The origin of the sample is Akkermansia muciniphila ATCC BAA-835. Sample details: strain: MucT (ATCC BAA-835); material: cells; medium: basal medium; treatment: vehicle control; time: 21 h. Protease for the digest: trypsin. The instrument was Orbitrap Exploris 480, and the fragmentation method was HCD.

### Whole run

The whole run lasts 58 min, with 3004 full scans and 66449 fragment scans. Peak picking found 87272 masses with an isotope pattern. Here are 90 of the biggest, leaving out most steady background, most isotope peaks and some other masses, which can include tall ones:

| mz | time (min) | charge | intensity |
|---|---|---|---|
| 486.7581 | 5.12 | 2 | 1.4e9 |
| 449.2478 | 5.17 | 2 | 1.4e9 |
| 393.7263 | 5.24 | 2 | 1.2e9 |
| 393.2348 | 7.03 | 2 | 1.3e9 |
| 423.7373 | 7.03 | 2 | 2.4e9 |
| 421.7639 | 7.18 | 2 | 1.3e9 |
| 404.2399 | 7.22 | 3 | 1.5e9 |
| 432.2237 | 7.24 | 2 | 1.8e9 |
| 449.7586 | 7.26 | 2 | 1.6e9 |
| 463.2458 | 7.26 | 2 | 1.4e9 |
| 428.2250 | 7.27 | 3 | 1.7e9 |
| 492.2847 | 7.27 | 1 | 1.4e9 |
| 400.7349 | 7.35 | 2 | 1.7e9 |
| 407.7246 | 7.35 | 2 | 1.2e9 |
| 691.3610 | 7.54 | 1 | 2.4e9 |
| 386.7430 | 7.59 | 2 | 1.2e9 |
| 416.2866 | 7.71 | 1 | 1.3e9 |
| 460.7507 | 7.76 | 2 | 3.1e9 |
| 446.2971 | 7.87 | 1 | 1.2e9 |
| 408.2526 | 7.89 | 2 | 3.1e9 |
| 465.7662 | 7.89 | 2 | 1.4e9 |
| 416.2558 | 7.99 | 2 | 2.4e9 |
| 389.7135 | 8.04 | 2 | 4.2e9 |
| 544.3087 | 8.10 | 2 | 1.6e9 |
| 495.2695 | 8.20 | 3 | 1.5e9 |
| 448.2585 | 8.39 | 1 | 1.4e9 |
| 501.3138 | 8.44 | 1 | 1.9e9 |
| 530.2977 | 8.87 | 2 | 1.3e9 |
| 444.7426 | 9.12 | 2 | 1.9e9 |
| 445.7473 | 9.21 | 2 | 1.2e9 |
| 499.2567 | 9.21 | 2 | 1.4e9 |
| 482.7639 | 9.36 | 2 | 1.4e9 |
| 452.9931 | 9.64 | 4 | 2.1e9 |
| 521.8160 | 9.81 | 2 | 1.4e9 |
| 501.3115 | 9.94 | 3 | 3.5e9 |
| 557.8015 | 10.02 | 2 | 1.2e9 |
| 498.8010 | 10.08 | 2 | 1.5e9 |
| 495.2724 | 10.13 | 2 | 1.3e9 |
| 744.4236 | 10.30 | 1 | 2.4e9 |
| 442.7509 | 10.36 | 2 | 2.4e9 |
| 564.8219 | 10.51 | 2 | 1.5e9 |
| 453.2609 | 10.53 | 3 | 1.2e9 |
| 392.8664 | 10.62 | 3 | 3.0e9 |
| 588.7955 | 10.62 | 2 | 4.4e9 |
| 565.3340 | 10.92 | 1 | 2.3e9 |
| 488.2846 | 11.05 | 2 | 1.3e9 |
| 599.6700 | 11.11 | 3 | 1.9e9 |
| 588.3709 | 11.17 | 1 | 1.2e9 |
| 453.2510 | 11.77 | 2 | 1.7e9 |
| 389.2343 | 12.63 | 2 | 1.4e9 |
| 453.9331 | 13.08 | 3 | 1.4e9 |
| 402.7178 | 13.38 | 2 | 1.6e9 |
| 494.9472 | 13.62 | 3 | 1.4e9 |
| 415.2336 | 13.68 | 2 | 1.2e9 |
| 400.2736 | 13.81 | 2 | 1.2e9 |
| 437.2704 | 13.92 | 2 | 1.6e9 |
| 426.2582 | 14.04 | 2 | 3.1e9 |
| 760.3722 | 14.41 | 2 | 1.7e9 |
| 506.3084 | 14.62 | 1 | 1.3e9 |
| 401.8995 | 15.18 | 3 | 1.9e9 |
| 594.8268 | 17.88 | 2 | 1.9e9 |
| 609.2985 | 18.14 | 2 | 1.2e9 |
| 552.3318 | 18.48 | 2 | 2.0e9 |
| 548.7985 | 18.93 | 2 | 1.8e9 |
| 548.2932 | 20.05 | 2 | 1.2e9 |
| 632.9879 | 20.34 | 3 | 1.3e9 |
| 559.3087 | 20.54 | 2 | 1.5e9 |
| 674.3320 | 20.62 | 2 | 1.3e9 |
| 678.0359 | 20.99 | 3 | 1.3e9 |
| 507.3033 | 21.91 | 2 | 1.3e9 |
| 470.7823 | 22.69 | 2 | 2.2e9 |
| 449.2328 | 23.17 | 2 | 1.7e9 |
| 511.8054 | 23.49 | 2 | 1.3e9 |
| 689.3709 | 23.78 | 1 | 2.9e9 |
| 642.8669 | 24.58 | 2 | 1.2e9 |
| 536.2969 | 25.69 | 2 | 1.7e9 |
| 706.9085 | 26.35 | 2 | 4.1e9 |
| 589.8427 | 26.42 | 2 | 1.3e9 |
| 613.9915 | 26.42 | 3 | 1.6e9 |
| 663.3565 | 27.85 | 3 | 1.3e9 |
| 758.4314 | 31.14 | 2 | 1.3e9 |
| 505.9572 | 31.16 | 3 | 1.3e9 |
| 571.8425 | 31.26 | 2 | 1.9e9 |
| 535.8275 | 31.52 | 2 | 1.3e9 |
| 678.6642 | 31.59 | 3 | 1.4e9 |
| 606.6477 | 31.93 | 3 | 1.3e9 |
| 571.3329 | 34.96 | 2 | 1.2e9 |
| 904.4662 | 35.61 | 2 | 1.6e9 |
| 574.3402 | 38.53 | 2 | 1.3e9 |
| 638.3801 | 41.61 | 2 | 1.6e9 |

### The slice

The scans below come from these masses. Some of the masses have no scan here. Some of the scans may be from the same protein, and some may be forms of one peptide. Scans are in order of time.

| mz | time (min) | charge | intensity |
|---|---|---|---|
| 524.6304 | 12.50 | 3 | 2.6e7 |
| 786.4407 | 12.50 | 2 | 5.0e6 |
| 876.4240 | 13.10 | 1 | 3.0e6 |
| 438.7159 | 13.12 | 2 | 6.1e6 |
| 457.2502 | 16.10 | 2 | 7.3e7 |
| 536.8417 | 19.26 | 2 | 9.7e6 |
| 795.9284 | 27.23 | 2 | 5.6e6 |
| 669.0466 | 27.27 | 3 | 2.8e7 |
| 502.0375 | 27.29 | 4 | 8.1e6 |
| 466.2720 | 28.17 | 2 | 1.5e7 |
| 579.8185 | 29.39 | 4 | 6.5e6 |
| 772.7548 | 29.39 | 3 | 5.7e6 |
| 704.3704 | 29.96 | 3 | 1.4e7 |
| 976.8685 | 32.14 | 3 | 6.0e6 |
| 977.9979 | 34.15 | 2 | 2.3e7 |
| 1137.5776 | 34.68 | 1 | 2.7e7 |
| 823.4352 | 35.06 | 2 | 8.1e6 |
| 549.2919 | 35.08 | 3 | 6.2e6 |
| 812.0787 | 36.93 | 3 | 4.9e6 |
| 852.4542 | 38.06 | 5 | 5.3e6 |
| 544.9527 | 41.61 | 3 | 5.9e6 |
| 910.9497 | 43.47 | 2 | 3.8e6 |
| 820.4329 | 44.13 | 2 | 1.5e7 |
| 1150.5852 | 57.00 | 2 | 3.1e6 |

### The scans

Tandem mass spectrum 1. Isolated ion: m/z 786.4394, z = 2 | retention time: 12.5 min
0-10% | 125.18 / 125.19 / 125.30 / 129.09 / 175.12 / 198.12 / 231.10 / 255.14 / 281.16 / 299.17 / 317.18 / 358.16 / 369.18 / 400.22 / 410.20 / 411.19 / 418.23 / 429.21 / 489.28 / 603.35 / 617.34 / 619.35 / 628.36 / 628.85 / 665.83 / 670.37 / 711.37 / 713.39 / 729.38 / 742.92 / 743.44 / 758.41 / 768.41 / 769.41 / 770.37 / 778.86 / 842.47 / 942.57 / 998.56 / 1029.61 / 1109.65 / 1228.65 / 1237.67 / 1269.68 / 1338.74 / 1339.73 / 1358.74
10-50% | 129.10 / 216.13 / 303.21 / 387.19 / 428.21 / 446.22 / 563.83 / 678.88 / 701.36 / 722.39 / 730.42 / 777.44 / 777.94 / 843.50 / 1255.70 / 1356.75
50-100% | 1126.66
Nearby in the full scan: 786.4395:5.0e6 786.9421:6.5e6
Likeliest peptide: SKTEPSVIIQADRK
Match probability: 0.99
From: inorganic diphosphatase (Amuc_1225, B2URG5)
Marked peaks:
1126.66	y(10)
129.10	y(1)-H2O
446.22	b(4)
216.13	b(2)
1356.75	y(12)
777.94	parent-H2O++ M+1
843.50	y(7)
563.83	y(10)++
777.44	parent-H2O++
428.21	b(4)-H2O
1255.70	y(11)
730.42	y(6)
303.21	y(2)
678.88	y(12)++
317.18	b(3)
617.34	y(5)
1029.61	y(9)
299.17	b(3)-H2O
942.57	y(8)
198.12	b(2)-H2O
729.38	b(7)
742.92	y(13)++
231.10	internal-TE
489.28	y(4)
628.85	y(11)++ M+1
628.36	y(11)++
1338.74	y(12)-H2O
713.39	b(13)++
1339.73	y(12)-NH3
1269.68	b(12)
619.35	y(11)-H2O++
842.47	b(8)
711.37	b(7)-H2O
670.37	y(12)-NH3++

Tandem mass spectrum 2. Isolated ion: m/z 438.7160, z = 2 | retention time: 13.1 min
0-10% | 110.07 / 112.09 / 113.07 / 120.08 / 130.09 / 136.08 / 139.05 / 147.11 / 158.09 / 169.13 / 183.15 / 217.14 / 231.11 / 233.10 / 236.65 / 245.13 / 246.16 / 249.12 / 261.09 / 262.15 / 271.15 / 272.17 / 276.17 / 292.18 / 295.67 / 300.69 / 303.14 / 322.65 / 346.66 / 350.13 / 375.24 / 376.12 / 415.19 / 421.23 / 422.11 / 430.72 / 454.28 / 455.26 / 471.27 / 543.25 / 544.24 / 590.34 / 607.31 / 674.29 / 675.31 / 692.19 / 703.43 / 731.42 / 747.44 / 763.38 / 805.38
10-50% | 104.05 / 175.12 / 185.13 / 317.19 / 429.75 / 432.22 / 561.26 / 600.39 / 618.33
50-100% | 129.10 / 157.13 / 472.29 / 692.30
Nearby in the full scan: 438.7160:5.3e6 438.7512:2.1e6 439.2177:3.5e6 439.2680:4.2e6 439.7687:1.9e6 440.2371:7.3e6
Likeliest peptide: ALMEDAAR
Match probability: 0.99
From: 4-diphosphocytidyl-2-C-methyl-D-erythritol kinase (ispE, B2URD5)
Marked peaks:
692.30	y(6)
157.13	a(2)
561.26	y(5)
432.22	y(4)
185.13	b(2)
104.05	imm M
317.19	y(3)
175.12	y(1)
233.10	internal-ME-CO
346.66	y(6)++
543.25	y(5)-H2O
805.38	y(7)
261.09	internal-ME
158.09	y(1)-NH3
544.24	y(5)-NH3
376.12	internal-MED
246.16	y(2)
112.09	imm R-NH3
674.29	y(6)-H2O
415.19	y(4)-NH3

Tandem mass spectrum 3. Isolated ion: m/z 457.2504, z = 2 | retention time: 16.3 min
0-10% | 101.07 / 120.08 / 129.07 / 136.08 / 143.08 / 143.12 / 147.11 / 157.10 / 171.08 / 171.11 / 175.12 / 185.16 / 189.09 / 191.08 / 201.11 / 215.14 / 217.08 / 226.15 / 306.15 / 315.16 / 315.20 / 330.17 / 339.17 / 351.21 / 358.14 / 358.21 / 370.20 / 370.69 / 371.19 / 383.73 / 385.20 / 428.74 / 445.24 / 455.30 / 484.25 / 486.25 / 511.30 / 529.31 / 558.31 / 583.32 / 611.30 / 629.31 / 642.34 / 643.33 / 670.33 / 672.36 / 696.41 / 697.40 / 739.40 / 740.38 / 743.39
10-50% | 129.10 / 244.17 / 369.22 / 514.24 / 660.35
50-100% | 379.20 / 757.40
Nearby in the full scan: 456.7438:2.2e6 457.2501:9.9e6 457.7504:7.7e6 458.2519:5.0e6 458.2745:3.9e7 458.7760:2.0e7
Likeliest peptide: TDLVDPPR with an M+1 precursor
Match probability: 0.60
From: inorganic diphosphatase (Amuc_1225, B2URG5), if the peptide is right
Marked peaks:
369.22	y(3)
696.41	y(6)
217.08	b(2)
330.17	b(3)
175.12	y(1)
484.25	y(4)
583.32	y(5)
189.09	a(2)
351.21	y(3)-H2O

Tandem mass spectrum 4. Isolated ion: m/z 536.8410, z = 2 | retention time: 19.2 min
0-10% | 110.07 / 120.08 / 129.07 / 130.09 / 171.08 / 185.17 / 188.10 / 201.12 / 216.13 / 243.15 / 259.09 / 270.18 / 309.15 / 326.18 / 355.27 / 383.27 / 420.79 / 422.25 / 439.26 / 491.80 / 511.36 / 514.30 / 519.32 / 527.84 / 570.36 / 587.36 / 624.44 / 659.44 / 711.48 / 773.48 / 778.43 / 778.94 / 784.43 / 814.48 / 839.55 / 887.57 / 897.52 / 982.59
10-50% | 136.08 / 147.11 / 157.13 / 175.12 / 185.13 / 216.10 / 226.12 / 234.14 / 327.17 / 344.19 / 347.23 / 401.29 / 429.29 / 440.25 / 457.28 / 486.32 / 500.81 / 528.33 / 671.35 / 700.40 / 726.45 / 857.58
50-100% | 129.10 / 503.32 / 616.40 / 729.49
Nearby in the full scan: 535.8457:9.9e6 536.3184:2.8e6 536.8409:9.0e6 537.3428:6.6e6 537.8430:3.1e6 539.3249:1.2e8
Likeliest peptide: TNKIIGVLSK
Match probability: 0.99
From: inorganic diphosphatase (Amuc_1225, B2URG5)
Marked peaks:
616.40	y(6)
129.10	y(1)-H2O
729.49	y(7)
503.32	y(5)
857.58	y(8)
457.28	b(4)
234.14	y(2)
528.33	parent-NH3++
347.23	y(3)
216.10	b(2)
429.29	y(8)++
147.11	y(1)
344.19	b(3)
327.17	b(3)-NH3
486.32	y(9)++
726.45	b(7)
440.25	b(4)-NH3
527.84	parent-H2O++
270.18	internal-IGV
383.27	internal-IIGV
439.26	b(4)-H2O
570.36	b(5)
130.09	y(1)-NH3
326.18	b(3)-H2O
201.12	internal-LS
243.15	internal-NK
355.27	internal-KII
216.13	y(2)-H2O
188.10	a(2)
420.79	y(8)-NH3++
Probable second peptide in the scan: TRQVADLLR, 2+, precursor 536.32. Ions: y(1) 175.12, y(3) 401.29, b(6) 671.35, b(7) 784.43, y(7) 814.48, b(8) 897.52

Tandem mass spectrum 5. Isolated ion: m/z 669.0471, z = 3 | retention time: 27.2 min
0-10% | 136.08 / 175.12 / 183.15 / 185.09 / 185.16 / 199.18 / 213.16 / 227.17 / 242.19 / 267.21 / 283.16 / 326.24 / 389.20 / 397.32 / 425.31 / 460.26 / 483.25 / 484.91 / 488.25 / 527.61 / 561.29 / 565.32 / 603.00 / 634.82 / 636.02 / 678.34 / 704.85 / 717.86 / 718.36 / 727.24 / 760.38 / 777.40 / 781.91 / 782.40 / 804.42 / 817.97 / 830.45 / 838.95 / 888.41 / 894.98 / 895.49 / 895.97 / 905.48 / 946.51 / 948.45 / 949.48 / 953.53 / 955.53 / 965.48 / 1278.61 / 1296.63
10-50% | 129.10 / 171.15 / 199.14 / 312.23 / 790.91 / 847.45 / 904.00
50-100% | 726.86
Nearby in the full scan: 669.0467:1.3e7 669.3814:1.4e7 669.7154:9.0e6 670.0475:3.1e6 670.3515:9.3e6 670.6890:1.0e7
Likeliest peptide: VVLLKPSFGVSTPDAYRR
Match probability: 0.99
From: 4-diphosphocytidyl-2-C-methyl-D-erythritol kinase (ispE, B2URD5)
Marked peaks:
726.86	y(13)++
199.14	b(2)
790.91	y(14)++
904.00	y(16)++
312.23	b(3)
847.45	y(15)++
171.15	a(2)
242.19	internal-LK
565.32	y(4)
603.00	y(16)+++
175.12	y(1)
718.36	y(13)-NH3++
283.16	y(4)++
636.02	y(17)+++
678.34	y(12)++
717.86	y(13)-H2O++
782.40	y(14)-NH3++
777.40	y(6)
425.31	b(4)
760.38	y(6)-NH3
634.82	y(11)++
389.20	y(6)++
397.32	a(4)
781.91	y(14)-H2O++
965.48	y(8)
136.08	imm Y
895.49	y(16)-NH3++
213.16	internal-VL
326.24	internal-VLL
953.53	y(17)++
561.29	y(10)++
488.25	internal-PSFGV
894.98	y(16)-H2O++
948.45	y(8)-NH3
227.17	internal-LL
483.25	y(8)++
185.09	internal-PS
185.16	internal-VL-CO
838.95	y(15)-NH3++
460.26	internal-KPSF

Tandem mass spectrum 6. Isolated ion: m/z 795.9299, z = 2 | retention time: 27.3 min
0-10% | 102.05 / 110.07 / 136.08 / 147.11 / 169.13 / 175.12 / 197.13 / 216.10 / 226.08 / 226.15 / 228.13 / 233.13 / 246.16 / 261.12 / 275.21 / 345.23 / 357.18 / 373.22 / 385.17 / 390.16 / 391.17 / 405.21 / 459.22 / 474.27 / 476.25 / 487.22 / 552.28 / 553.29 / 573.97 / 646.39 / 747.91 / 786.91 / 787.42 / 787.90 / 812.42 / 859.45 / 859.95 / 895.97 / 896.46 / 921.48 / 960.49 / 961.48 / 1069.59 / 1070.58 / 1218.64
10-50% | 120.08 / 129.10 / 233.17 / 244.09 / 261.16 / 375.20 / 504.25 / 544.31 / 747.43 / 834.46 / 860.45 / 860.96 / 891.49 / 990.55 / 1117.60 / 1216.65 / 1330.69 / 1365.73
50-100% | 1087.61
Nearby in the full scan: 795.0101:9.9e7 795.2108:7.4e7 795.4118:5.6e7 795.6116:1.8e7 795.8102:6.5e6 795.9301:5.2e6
Likeliest peptide: FLNEPVGSTSTLVAR
Match probability: 0.99
From: inorganic diphosphatase (Amuc_1225, B2URG5)
Marked peaks:
1087.61	y(11)
891.49	y(9)
375.20	b(3)
544.31	y(11)++
233.17	a(2)
120.08	imm F
261.16	b(2)
244.09	internal-NE
990.55	y(10)
504.25	b(4)
1330.69	y(13)
747.43	y(7)
1216.65	y(12)
834.46	y(8)
216.10	internal-NE-CO
169.13	internal-PV-CO
226.08	internal-NE-H2O
787.42	parent-NH3++
197.13	internal-PV
175.12	y(1)
646.39	y(6)
476.25	a(4)
246.16	y(2)
786.91	parent-H2O++
345.23	y(3)
357.18	internal-LNE
228.13	internal-LN
102.05	imm E
1070.58	y(11)-NH3
487.22	b(4)-NH3
1069.59	y(11)-H2O

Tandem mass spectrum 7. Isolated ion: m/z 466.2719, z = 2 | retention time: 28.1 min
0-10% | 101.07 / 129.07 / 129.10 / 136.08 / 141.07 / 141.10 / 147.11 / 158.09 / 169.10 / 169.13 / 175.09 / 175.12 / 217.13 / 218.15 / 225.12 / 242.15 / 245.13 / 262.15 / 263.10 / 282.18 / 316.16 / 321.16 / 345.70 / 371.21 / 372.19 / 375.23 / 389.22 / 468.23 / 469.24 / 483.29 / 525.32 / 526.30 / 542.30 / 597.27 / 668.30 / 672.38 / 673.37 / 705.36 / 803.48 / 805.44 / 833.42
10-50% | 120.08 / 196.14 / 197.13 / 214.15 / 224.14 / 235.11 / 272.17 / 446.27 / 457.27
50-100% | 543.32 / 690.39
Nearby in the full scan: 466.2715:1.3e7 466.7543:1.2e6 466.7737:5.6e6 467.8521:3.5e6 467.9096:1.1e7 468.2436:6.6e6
Likeliest peptide: QLFPAISR
Match probability: 0.99
From: inorganic diphosphatase (Amuc_1225, B2URG5)
Marked peaks:
543.32	y(5)
690.39	y(6)
120.08	imm F
272.17	y(5)++
457.27	parent-H2O++
214.15	a(2)
224.14	b(2)-H2O
446.27	y(4)
242.15	b(2)
371.21	b(3)-H2O
389.22	b(3)
375.23	y(3)
803.48	y(7)
262.15	y(2)
175.12	y(1)
169.10	internal-PA
526.30	y(5)-NH3
345.70	y(6)++
101.07	a(1)
372.19	b(3)-NH3
673.37	y(6)-NH3
225.12	b(2)-NH3
672.38	y(6)-H2O
245.13	y(2)-NH3
141.10	internal-PA-CO
282.18	internal-PAI
525.32	y(5)-H2O
316.16	internal-FPA
158.09	y(1)-NH3

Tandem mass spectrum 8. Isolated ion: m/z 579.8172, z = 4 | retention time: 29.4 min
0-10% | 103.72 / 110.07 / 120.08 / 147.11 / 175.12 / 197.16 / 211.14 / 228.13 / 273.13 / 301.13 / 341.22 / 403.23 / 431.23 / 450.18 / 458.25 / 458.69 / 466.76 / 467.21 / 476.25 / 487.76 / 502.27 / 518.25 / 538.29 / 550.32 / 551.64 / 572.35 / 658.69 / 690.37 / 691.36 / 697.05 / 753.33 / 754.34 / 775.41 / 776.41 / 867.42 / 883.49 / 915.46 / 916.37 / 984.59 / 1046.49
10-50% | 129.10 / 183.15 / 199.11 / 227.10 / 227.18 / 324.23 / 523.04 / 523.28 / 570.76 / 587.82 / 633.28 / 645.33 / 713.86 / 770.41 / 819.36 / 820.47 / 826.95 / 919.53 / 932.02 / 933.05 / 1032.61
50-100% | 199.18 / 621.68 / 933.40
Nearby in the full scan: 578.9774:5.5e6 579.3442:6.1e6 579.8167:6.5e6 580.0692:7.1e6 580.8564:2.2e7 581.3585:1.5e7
Likeliest peptide: AGVPEPILIHDVTPTAGTICRR
Match probability: 0.99
From: inorganic diphosphatase (Amuc_1225, B2URG5)
Marked peaks:
621.68	y(17)+++
713.86	y(13)++
932.02	y(17)++
770.41	y(14)++
826.95	y(15)++
645.33	y(12)++
523.28	y(19)++++ M+1
523.04	y(19)++++
324.23	internal-PIL
587.82	y(11)++
551.64	y(15)+++
175.12	y(1)
476.25	y(13)+++
228.13	b(3)
697.05	y(19)+++
487.76	y(9)++
550.32	internal-PEPIL
110.07	imm H
538.29	y(10)++
883.49	y(16)++
Probable second peptide in the scan: LINWDDVER, 2+, precursor 580.29. Ions: b(2) 227.18, b(3) 341.22, y(3) 403.23, y(4) 518.25, y(5) 633.28, y(6) 819.36, y(7) 933.40, y(8) 1046.49

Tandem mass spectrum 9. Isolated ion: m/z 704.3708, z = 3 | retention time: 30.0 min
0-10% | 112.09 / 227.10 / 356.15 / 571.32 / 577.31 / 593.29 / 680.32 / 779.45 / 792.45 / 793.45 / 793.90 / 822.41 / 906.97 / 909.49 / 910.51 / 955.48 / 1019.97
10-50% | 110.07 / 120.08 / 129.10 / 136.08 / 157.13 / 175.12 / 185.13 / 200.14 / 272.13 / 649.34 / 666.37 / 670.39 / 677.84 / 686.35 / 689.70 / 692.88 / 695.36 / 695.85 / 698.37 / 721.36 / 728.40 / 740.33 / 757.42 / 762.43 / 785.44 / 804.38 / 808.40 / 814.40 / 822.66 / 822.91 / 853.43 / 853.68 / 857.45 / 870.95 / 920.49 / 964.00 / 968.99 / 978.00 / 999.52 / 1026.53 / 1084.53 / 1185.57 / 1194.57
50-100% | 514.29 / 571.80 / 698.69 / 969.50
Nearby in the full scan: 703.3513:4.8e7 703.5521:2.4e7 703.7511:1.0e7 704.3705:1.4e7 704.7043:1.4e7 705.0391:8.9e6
Likeliest peptide: RDVISVSPDDTFLTAYRR
Match probability: 0.99
From: inorganic diphosphatase (Amuc_1225, B2URG5)
Marked peaks:
698.69	parent-NH3+++
514.29	y(8)++
969.50	b(9)
571.80	y(9)++
1084.53	b(10)
175.12	y(1)
698.37	parent-H2O+++
978.00	y(17)++
120.08	imm F
757.42	b(7)
968.99	b(17)++
649.34	y(5)-NH3
920.49	y(16)++
670.39	b(6)
721.36	y(12)++
136.08	imm Y
762.43	y(6)-NH3
666.37	y(5)
1185.57	b(11)
814.40	y(14)++
870.95	y(15)++
677.84	y(11)++
272.13	b(2)
571.32	b(5)
779.45	y(6)
112.09	imm R-NH3
593.29	b(11)++
909.49	y(7)-NH3

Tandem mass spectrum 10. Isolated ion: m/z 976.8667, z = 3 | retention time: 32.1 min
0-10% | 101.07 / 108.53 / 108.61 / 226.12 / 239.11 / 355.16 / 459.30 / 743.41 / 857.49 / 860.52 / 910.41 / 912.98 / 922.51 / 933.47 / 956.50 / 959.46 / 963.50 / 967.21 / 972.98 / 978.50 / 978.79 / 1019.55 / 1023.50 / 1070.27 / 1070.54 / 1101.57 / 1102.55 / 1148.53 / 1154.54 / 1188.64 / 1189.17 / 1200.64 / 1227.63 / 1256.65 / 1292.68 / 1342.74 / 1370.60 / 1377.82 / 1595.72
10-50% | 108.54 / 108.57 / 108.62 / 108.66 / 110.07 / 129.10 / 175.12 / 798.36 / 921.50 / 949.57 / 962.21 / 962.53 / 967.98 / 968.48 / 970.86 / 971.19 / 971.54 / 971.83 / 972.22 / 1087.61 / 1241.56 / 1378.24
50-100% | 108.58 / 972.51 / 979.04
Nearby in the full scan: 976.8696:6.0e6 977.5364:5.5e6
Likeliest peptide: LGTQLSTRDPIRFLNEPVGSTSTLVAR
Match probability: 0.45
Lower-ranked matches: LGTQISTRDPIRFLNEPVGSTSTLVAR, 0.45
From: inorganic diphosphatase (Amuc_1225, B2URG5)
Marked peaks (top candidate):
979.04	y(18)++
972.51	b(9)
971.19	parent-NH3+++
1087.61	y(11)
921.50	b(16)++
175.12	y(1)
970.86	parent-H2O+++
912.98	b(16)-NH3++
743.41	b(13)++
101.07	imm Q
1227.63	b(23)-NH3++
857.49	b(8)
1292.68	b(24)++
1019.55	b(18)++

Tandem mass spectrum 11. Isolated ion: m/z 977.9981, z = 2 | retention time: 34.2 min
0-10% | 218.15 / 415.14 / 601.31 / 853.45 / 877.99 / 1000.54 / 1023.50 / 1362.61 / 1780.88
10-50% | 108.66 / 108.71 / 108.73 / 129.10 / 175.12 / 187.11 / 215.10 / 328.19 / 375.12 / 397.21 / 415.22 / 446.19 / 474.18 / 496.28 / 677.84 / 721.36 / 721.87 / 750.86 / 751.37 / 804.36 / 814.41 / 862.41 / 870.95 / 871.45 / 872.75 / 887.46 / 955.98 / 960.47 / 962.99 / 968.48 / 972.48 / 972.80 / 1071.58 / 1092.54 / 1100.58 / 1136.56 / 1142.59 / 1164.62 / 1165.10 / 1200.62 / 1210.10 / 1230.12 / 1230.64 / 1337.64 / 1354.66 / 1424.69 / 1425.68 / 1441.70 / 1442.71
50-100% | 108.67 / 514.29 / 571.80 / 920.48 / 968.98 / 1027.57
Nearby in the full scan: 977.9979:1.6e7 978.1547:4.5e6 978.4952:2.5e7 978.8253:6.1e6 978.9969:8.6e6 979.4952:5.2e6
Compared with scan 9, the neutral mass is about 156.11 Da lighter. Recurring here: that scan's y(1), y(9)++, y(11)++, y(12)++, y(14)++, y(15)++ and y(16)++. Shifted by that mass: that scan's b(5) to 415.22 (b(4) here), b(6) to 514.29 (b(5) here), b(7) to 601.31 (b(6) here).
Likeliest peptide: DVISVSPDDTFLTAYRR
Match probability: 0.99
From: inorganic diphosphatase (Amuc_1225, B2URG5)
Marked peaks:
920.48	y(16)++
571.80	y(9)++
514.29	b(5)
968.98	parent-H2O++
1027.57	y(8)
397.21	b(4)-H2O
496.28	b(5)-H2O
677.84	y(11)++
175.12	y(1)
814.41	y(14)++
1424.69	y(12)-NH3
215.10	b(2)
1337.64	y(11)-NH3
1142.59	y(9)
415.22	b(4)
721.36	y(12)++
328.19	b(3)
871.45	y(15)++ M+1
1354.66	y(11)
1442.71	y(12) M+1
187.11	a(2)
1441.70	y(12)
870.95	y(15)++
601.31	b(6)
1780.88	b(16)
415.14	internal-SPDD
Probable second peptide in the scan: SGDDVMKAMQDALKNKEALNAAEANVAK, 3+, precursor 978.16. Ions: y(2) 218.15, b(4) 375.12, b(5) 474.18, b(8) 804.36, y(9) 887.46, y(10) 1000.54, y(11) 1071.58, y(12) 1200.62

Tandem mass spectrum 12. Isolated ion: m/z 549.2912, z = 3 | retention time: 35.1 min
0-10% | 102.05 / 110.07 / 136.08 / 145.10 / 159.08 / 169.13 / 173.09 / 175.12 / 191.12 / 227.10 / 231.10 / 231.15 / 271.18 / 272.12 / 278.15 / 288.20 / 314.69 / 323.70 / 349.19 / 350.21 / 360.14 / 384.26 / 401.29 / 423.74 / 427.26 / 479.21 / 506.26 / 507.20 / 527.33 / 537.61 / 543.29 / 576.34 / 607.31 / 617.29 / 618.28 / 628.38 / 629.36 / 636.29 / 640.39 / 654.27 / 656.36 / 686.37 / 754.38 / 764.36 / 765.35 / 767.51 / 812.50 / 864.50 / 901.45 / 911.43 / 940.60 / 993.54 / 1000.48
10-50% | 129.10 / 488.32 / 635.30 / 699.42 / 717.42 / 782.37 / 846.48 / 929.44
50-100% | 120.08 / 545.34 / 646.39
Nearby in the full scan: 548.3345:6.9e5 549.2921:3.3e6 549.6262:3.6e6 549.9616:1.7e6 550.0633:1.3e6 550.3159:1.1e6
Likeliest peptide: KFTEEFFATGSLLR
Match probability: 0.99
From: inorganic diphosphatase (Amuc_1225, B2URG5)
Marked peaks:
120.08	imm F
646.39	y(6)
545.34	y(5)
782.37	b(6)
717.42	y(7)
699.42	y(7)-H2O
635.30	b(5)
929.44	b(7)
488.32	y(4)
846.48	y(8)-H2O
175.12	y(1)
1000.48	b(8)
864.50	y(8)
401.29	y(3)
764.36	b(6)-H2O
754.38	a(6)
350.21	y(7)-H2O++
314.69	y(6)-H2O++
288.20	y(2)
360.14	internal-TEE
617.29	b(5)-H2O
543.29	parent-H2O+++
901.45	a(7)
102.05	imm E
506.26	b(4)
159.08	internal-TG
423.74	y(8)-H2O++
628.38	y(6)-H2O
765.35	b(6)-NH3
173.09	internal-AT
618.28	b(5)-NH3
911.43	b(7)-H2O
271.18	y(2)-NH3
607.31	a(5)
323.70	y(6)++
527.33	y(5)-H2O
629.36	y(6)-NH3
231.10	internal-TE
145.10	internal-AT-CO
384.26	y(3)-NH3

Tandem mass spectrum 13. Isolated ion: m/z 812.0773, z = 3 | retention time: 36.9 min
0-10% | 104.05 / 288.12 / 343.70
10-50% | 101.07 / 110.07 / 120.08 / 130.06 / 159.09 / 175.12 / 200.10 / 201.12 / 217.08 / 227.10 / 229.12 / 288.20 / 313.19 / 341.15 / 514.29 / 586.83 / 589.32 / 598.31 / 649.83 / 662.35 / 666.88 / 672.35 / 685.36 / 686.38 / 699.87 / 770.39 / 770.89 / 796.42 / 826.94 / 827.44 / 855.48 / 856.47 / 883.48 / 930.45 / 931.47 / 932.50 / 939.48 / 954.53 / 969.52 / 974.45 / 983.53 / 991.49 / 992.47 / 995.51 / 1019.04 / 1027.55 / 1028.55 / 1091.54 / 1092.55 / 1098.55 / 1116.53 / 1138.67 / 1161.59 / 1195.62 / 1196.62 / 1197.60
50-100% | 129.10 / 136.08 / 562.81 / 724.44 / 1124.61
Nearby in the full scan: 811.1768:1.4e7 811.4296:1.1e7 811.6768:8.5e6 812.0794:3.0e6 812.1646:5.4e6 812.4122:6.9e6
Likeliest peptide: EQVQKDYTVFPENMPLPELR with an M+1 precursor
Match probability: 0.95
From: inorganic diphosphatase (Amuc_1225, B2URG5)
Marked peaks:
724.44	y(6)
136.08	imm Y
120.08	imm F
1196.62	y(10) M+1
1195.62	y(10)
341.15	internal-PEN
514.29	y(4)
969.52	y(8)
101.07	imm Q
598.31	y(10)++
855.48	y(7)
288.20	y(2)
992.47	b(8)
175.12	y(1)
1098.55	y(9)
974.45	b(8)-H2O
1092.55	b(9) M+1
1091.54	b(9)
104.05	imm M

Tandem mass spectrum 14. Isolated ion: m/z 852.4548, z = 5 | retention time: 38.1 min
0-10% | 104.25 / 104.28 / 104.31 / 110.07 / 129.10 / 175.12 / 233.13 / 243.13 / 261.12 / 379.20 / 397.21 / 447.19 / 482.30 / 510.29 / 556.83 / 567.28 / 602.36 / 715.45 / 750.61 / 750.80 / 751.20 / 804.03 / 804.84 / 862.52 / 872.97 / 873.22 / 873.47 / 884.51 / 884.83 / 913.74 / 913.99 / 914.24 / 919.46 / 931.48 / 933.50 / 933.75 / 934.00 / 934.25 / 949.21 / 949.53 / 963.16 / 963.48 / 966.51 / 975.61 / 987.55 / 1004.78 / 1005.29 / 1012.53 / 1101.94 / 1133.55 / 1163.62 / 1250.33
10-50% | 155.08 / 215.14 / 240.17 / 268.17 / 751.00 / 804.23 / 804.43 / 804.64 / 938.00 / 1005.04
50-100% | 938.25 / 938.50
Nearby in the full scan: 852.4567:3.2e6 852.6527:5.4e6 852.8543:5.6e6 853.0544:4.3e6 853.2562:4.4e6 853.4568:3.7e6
Likeliest peptide: ELPGIPYGEQDVDGHVLVNDLERPVFEKHLFLAEVKR
Match probability: 0.90
From: 4-diphosphocytidyl-2-C-methyl-D-erythritol kinase (ispE, B2URD5)
Marked peaks:
804.43	y(35)^5 M+2
804.23	y(35)^5 M+1
804.64	y(35)^5 M+3
215.14	a(2)
804.03	y(35)^5
862.52	y(7)
556.83	y(9)++
510.29	b(5)
397.21	b(4)
1163.62	y(30)+++
243.13	b(2)
975.61	y(8)
379.20	b(4)-H2O
715.45	y(6)
175.12	y(1)
1250.33	y(32)+++
602.36	y(5)
884.51	y(22)+++
949.21	y(24)+++
110.07	imm H
987.55	y(25)+++
482.30	a(5)

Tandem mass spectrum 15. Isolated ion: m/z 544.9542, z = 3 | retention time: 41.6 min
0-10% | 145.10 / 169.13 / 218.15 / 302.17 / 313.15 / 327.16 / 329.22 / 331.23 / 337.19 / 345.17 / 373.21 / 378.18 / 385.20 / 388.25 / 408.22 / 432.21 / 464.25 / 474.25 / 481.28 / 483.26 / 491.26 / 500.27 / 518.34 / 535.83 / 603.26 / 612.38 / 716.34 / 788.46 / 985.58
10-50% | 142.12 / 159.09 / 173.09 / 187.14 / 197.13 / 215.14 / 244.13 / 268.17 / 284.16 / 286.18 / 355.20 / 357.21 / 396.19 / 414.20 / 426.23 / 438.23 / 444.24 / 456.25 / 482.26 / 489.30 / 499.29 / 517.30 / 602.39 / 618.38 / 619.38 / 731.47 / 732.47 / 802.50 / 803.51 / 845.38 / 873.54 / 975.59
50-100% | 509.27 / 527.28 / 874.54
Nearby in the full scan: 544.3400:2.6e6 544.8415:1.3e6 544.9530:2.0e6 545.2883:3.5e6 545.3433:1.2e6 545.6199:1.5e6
Likeliest peptide: ADREMLEWLTGIAK
Match probability: 0.90
From: inorganic diphosphatase (Amuc_1225, B2URG5)
Marked peaks:
845.38	b(7)
489.30	y(5)
159.09	imm W
602.39	y(6)
603.26	b(5)
218.15	y(2)
716.34	b(6)
788.46	y(7)
331.23	y(3)
388.25	y(4)

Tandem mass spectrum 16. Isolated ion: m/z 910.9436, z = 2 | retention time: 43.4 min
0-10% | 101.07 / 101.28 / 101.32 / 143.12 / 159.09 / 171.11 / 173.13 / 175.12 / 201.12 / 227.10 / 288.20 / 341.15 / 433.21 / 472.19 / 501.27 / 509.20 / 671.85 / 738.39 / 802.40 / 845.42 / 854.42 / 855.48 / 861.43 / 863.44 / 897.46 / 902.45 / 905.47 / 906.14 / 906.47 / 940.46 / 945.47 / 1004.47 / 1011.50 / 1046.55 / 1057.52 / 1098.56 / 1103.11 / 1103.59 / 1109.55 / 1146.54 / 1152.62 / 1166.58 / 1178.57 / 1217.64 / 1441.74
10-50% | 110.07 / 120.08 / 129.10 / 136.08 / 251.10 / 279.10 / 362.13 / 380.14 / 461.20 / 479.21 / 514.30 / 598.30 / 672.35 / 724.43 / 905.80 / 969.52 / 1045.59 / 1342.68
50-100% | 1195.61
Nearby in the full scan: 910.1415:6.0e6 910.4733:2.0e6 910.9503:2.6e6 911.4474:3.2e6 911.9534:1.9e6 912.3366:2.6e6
Likeliest peptide: DYTVFPENMPLPELR
Match probability: 0.90
From: inorganic diphosphatase (Amuc_1225, B2URG5)
Marked peaks:
1195.61	y(10)
362.13	b(3)-H2O
461.20	b(4)-H2O
1342.68	y(11)
724.43	y(6)
380.14	b(3)
514.30	y(4)
136.08	imm Y
120.08	imm F
279.10	b(2)
598.30	y(10)++
251.10	a(2)
479.21	b(4)
672.35	y(11)++ M+1
969.52	y(8)
175.12	y(1)
671.85	y(11)++
855.48	y(7)
201.12	internal-TV
288.20	y(2)
902.45	parent-NH3++
1098.56	y(9)
472.19	internal-PENM
227.10	internal-PE
341.15	internal-PEN
173.13	internal-TV-CO
1178.57	y(10)-NH3
1441.74	y(12)

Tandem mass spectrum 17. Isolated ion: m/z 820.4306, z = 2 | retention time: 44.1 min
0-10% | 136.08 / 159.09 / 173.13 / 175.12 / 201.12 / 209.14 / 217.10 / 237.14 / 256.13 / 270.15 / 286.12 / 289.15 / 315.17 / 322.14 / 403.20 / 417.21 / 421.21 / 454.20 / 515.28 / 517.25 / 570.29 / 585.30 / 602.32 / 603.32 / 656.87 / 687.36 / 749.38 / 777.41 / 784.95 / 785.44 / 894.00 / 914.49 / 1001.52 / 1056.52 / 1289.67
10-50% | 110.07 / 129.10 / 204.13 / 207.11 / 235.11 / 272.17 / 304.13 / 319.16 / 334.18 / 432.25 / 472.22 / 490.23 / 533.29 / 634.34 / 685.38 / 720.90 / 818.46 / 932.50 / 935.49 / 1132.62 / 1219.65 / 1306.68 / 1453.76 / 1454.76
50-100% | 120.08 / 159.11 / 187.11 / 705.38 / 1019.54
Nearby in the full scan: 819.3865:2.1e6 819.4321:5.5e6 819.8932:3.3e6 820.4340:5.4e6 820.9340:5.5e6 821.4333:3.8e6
Likeliest peptide: SVFSSLSNIATTIDGK
Match probability: 0.99
From: inorganic diphosphatase (Amuc_1225, B2URG5)
Marked peaks:
1019.54	y(10)
120.08	imm F
705.38	y(7)
159.11	a(2)
187.11	b(2)
634.34	y(6)
129.10	y(1)-H2O
319.16	y(3)
1306.68	y(13)
932.50	y(9)
1219.65	y(12)
1132.62	y(11)
533.29	y(5)
334.18	b(3)
304.13	internal-FSS-H2O
818.46	y(8)
204.13	y(2)
235.11	internal-FS
432.25	y(4)
1454.76	y(14) M+1
1453.76	y(14)
207.11	internal-FS-CO
490.23	b(5)-H2O
935.49	b(9)
201.12	internal-SL
421.21	b(4)
603.32	b(6)-H2O
403.20	b(4)-H2O
1001.52	y(10)-H2O
322.14	internal-FSS
173.13	internal-SL-CO
315.17	internal-LSN
217.10	internal-FS-H2O
914.49	y(9)-H2O
515.28	y(5)-H2O

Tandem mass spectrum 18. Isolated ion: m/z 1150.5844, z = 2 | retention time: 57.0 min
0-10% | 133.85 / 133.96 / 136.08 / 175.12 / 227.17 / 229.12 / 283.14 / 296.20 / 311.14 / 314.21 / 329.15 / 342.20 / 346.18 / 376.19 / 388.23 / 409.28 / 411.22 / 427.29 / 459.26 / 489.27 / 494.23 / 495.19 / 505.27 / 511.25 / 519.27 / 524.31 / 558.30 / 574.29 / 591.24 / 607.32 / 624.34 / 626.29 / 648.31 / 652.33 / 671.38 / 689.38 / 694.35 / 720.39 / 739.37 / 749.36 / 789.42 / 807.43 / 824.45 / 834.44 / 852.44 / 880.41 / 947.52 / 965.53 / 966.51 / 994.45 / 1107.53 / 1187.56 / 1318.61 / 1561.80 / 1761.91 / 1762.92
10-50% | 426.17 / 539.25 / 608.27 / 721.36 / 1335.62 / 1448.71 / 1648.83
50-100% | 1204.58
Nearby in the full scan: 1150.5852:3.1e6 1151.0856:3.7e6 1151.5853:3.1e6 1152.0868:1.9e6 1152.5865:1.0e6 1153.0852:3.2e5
Likeliest peptide: YFDLLSLLMPLNMTEMNVR
Match probability: 0.99
From: inorganic diphosphatase (Amuc_1225, B2URG5)
Marked peaks:
1204.58	y(10)
1335.62	y(11)
1448.71	y(12)
426.17	b(3)
1648.83	y(14)
721.36	b(6)-H2O
539.25	b(4)
834.44	b(7)-H2O
1561.80	y(13)
852.44	b(7)
739.37	b(6)
965.53	b(8)
511.25	a(4)
624.34	a(5)
136.08	imm Y
652.33	b(5)
376.19	internal-FDL
519.27	y(4)
342.20	internal-DLL
749.36	y(6)
1187.56	y(10)-NH3
994.45	y(8)
283.14	a(2)
1762.92	y(15) M+1
296.20	internal-LLS-H2O
880.41	y(7)
314.21	internal-LLS
175.12	y(1)
1761.91	y(15)
489.27	internal-FDLL
947.52	b(8)-H2O
311.14	b(2)
229.12	internal-DL
427.29	internal-LLSL
388.23	y(3)
824.45	a(7)
1318.61	y(11)-NH3
227.17	internal-LL
648.31	y(5)
1107.53	y(9)

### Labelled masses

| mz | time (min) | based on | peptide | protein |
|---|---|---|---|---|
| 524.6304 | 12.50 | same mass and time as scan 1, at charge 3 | SKTEPSVIIQADRK | inorganic diphosphatase (B2URG5) |
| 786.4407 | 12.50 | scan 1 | SKTEPSVIIQADRK | inorganic diphosphatase (B2URG5) |
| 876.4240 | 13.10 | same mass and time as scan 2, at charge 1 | ALMEDAAR | ispE |
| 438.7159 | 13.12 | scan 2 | ALMEDAAR | ispE |
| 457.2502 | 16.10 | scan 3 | TDLVDPPR with an M+1 precursor (uncertain) | inorganic diphosphatase (B2URG5), if the peptide is right |
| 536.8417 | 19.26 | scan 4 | TNKIIGVLSK | inorganic diphosphatase (B2URG5) |
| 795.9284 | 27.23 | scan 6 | FLNEPVGSTSTLVAR | inorganic diphosphatase (B2URG5) |
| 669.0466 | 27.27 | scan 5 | VVLLKPSFGVSTPDAYRR | ispE |
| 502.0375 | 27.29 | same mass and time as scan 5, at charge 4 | VVLLKPSFGVSTPDAYRR | ispE |
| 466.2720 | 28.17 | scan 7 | QLFPAISR | inorganic diphosphatase (B2URG5) |
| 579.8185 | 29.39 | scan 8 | AGVPEPILIHDVTPTAGTICRR | inorganic diphosphatase (B2URG5) |
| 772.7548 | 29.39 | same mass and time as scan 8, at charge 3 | AGVPEPILIHDVTPTAGTICRR | inorganic diphosphatase (B2URG5) |
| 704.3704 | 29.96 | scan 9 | RDVISVSPDDTFLTAYRR | inorganic diphosphatase (B2URG5) |
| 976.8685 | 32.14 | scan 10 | LGTQLSTRDPIRFLNEPVGSTSTLVAR (I or L uncertain) | inorganic diphosphatase (B2URG5) |
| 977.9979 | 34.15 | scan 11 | DVISVSPDDTFLTAYRR | inorganic diphosphatase (B2URG5) |
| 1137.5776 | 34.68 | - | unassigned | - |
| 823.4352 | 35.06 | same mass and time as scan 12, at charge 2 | KFTEEFFATGSLLR | inorganic diphosphatase (B2URG5) |
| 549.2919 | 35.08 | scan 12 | KFTEEFFATGSLLR | inorganic diphosphatase (B2URG5) |
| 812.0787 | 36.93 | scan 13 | EQVQKDYTVFPENMPLPELR with an M+1 precursor | inorganic diphosphatase (B2URG5) |
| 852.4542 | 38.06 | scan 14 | ELPGIPYGEQDVDGHVLVNDLERPVFEKHLFLAEVKR | ispE |
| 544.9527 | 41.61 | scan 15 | ADREMLEWLTGIAK | inorganic diphosphatase (B2URG5) |
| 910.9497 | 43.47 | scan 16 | DYTVFPENMPLPELR | inorganic diphosphatase (B2URG5) |
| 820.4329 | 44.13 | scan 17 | SVFSSLSNIATTIDGK | inorganic diphosphatase (B2URG5) |
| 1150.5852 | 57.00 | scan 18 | YFDLLSLLMPLNMTEMNVR | inorganic diphosphatase (B2URG5) |

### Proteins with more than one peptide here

- Scans 1, 4, 6, 7, 8, 9, 10, 11, 12, 13, 15, 16, 17 and 18: 14 peptides of inorganic diphosphatase (Amuc_1225, B2URG5). These scans cover residues 61-99, 123-157, 266-285, 303-312, 352-378, 414-427, 432-459 and 551-558 of its 563 residues. Scan 3 may belong here too.
- Scans 2, 5 and 14: 3 peptides of 4-diphosphocytidyl-2-C-methyl-D-erythritol kinase (ispE, B2URD5). These scans cover residues 165-182, 188-224 and 256-263 of its 282 residues.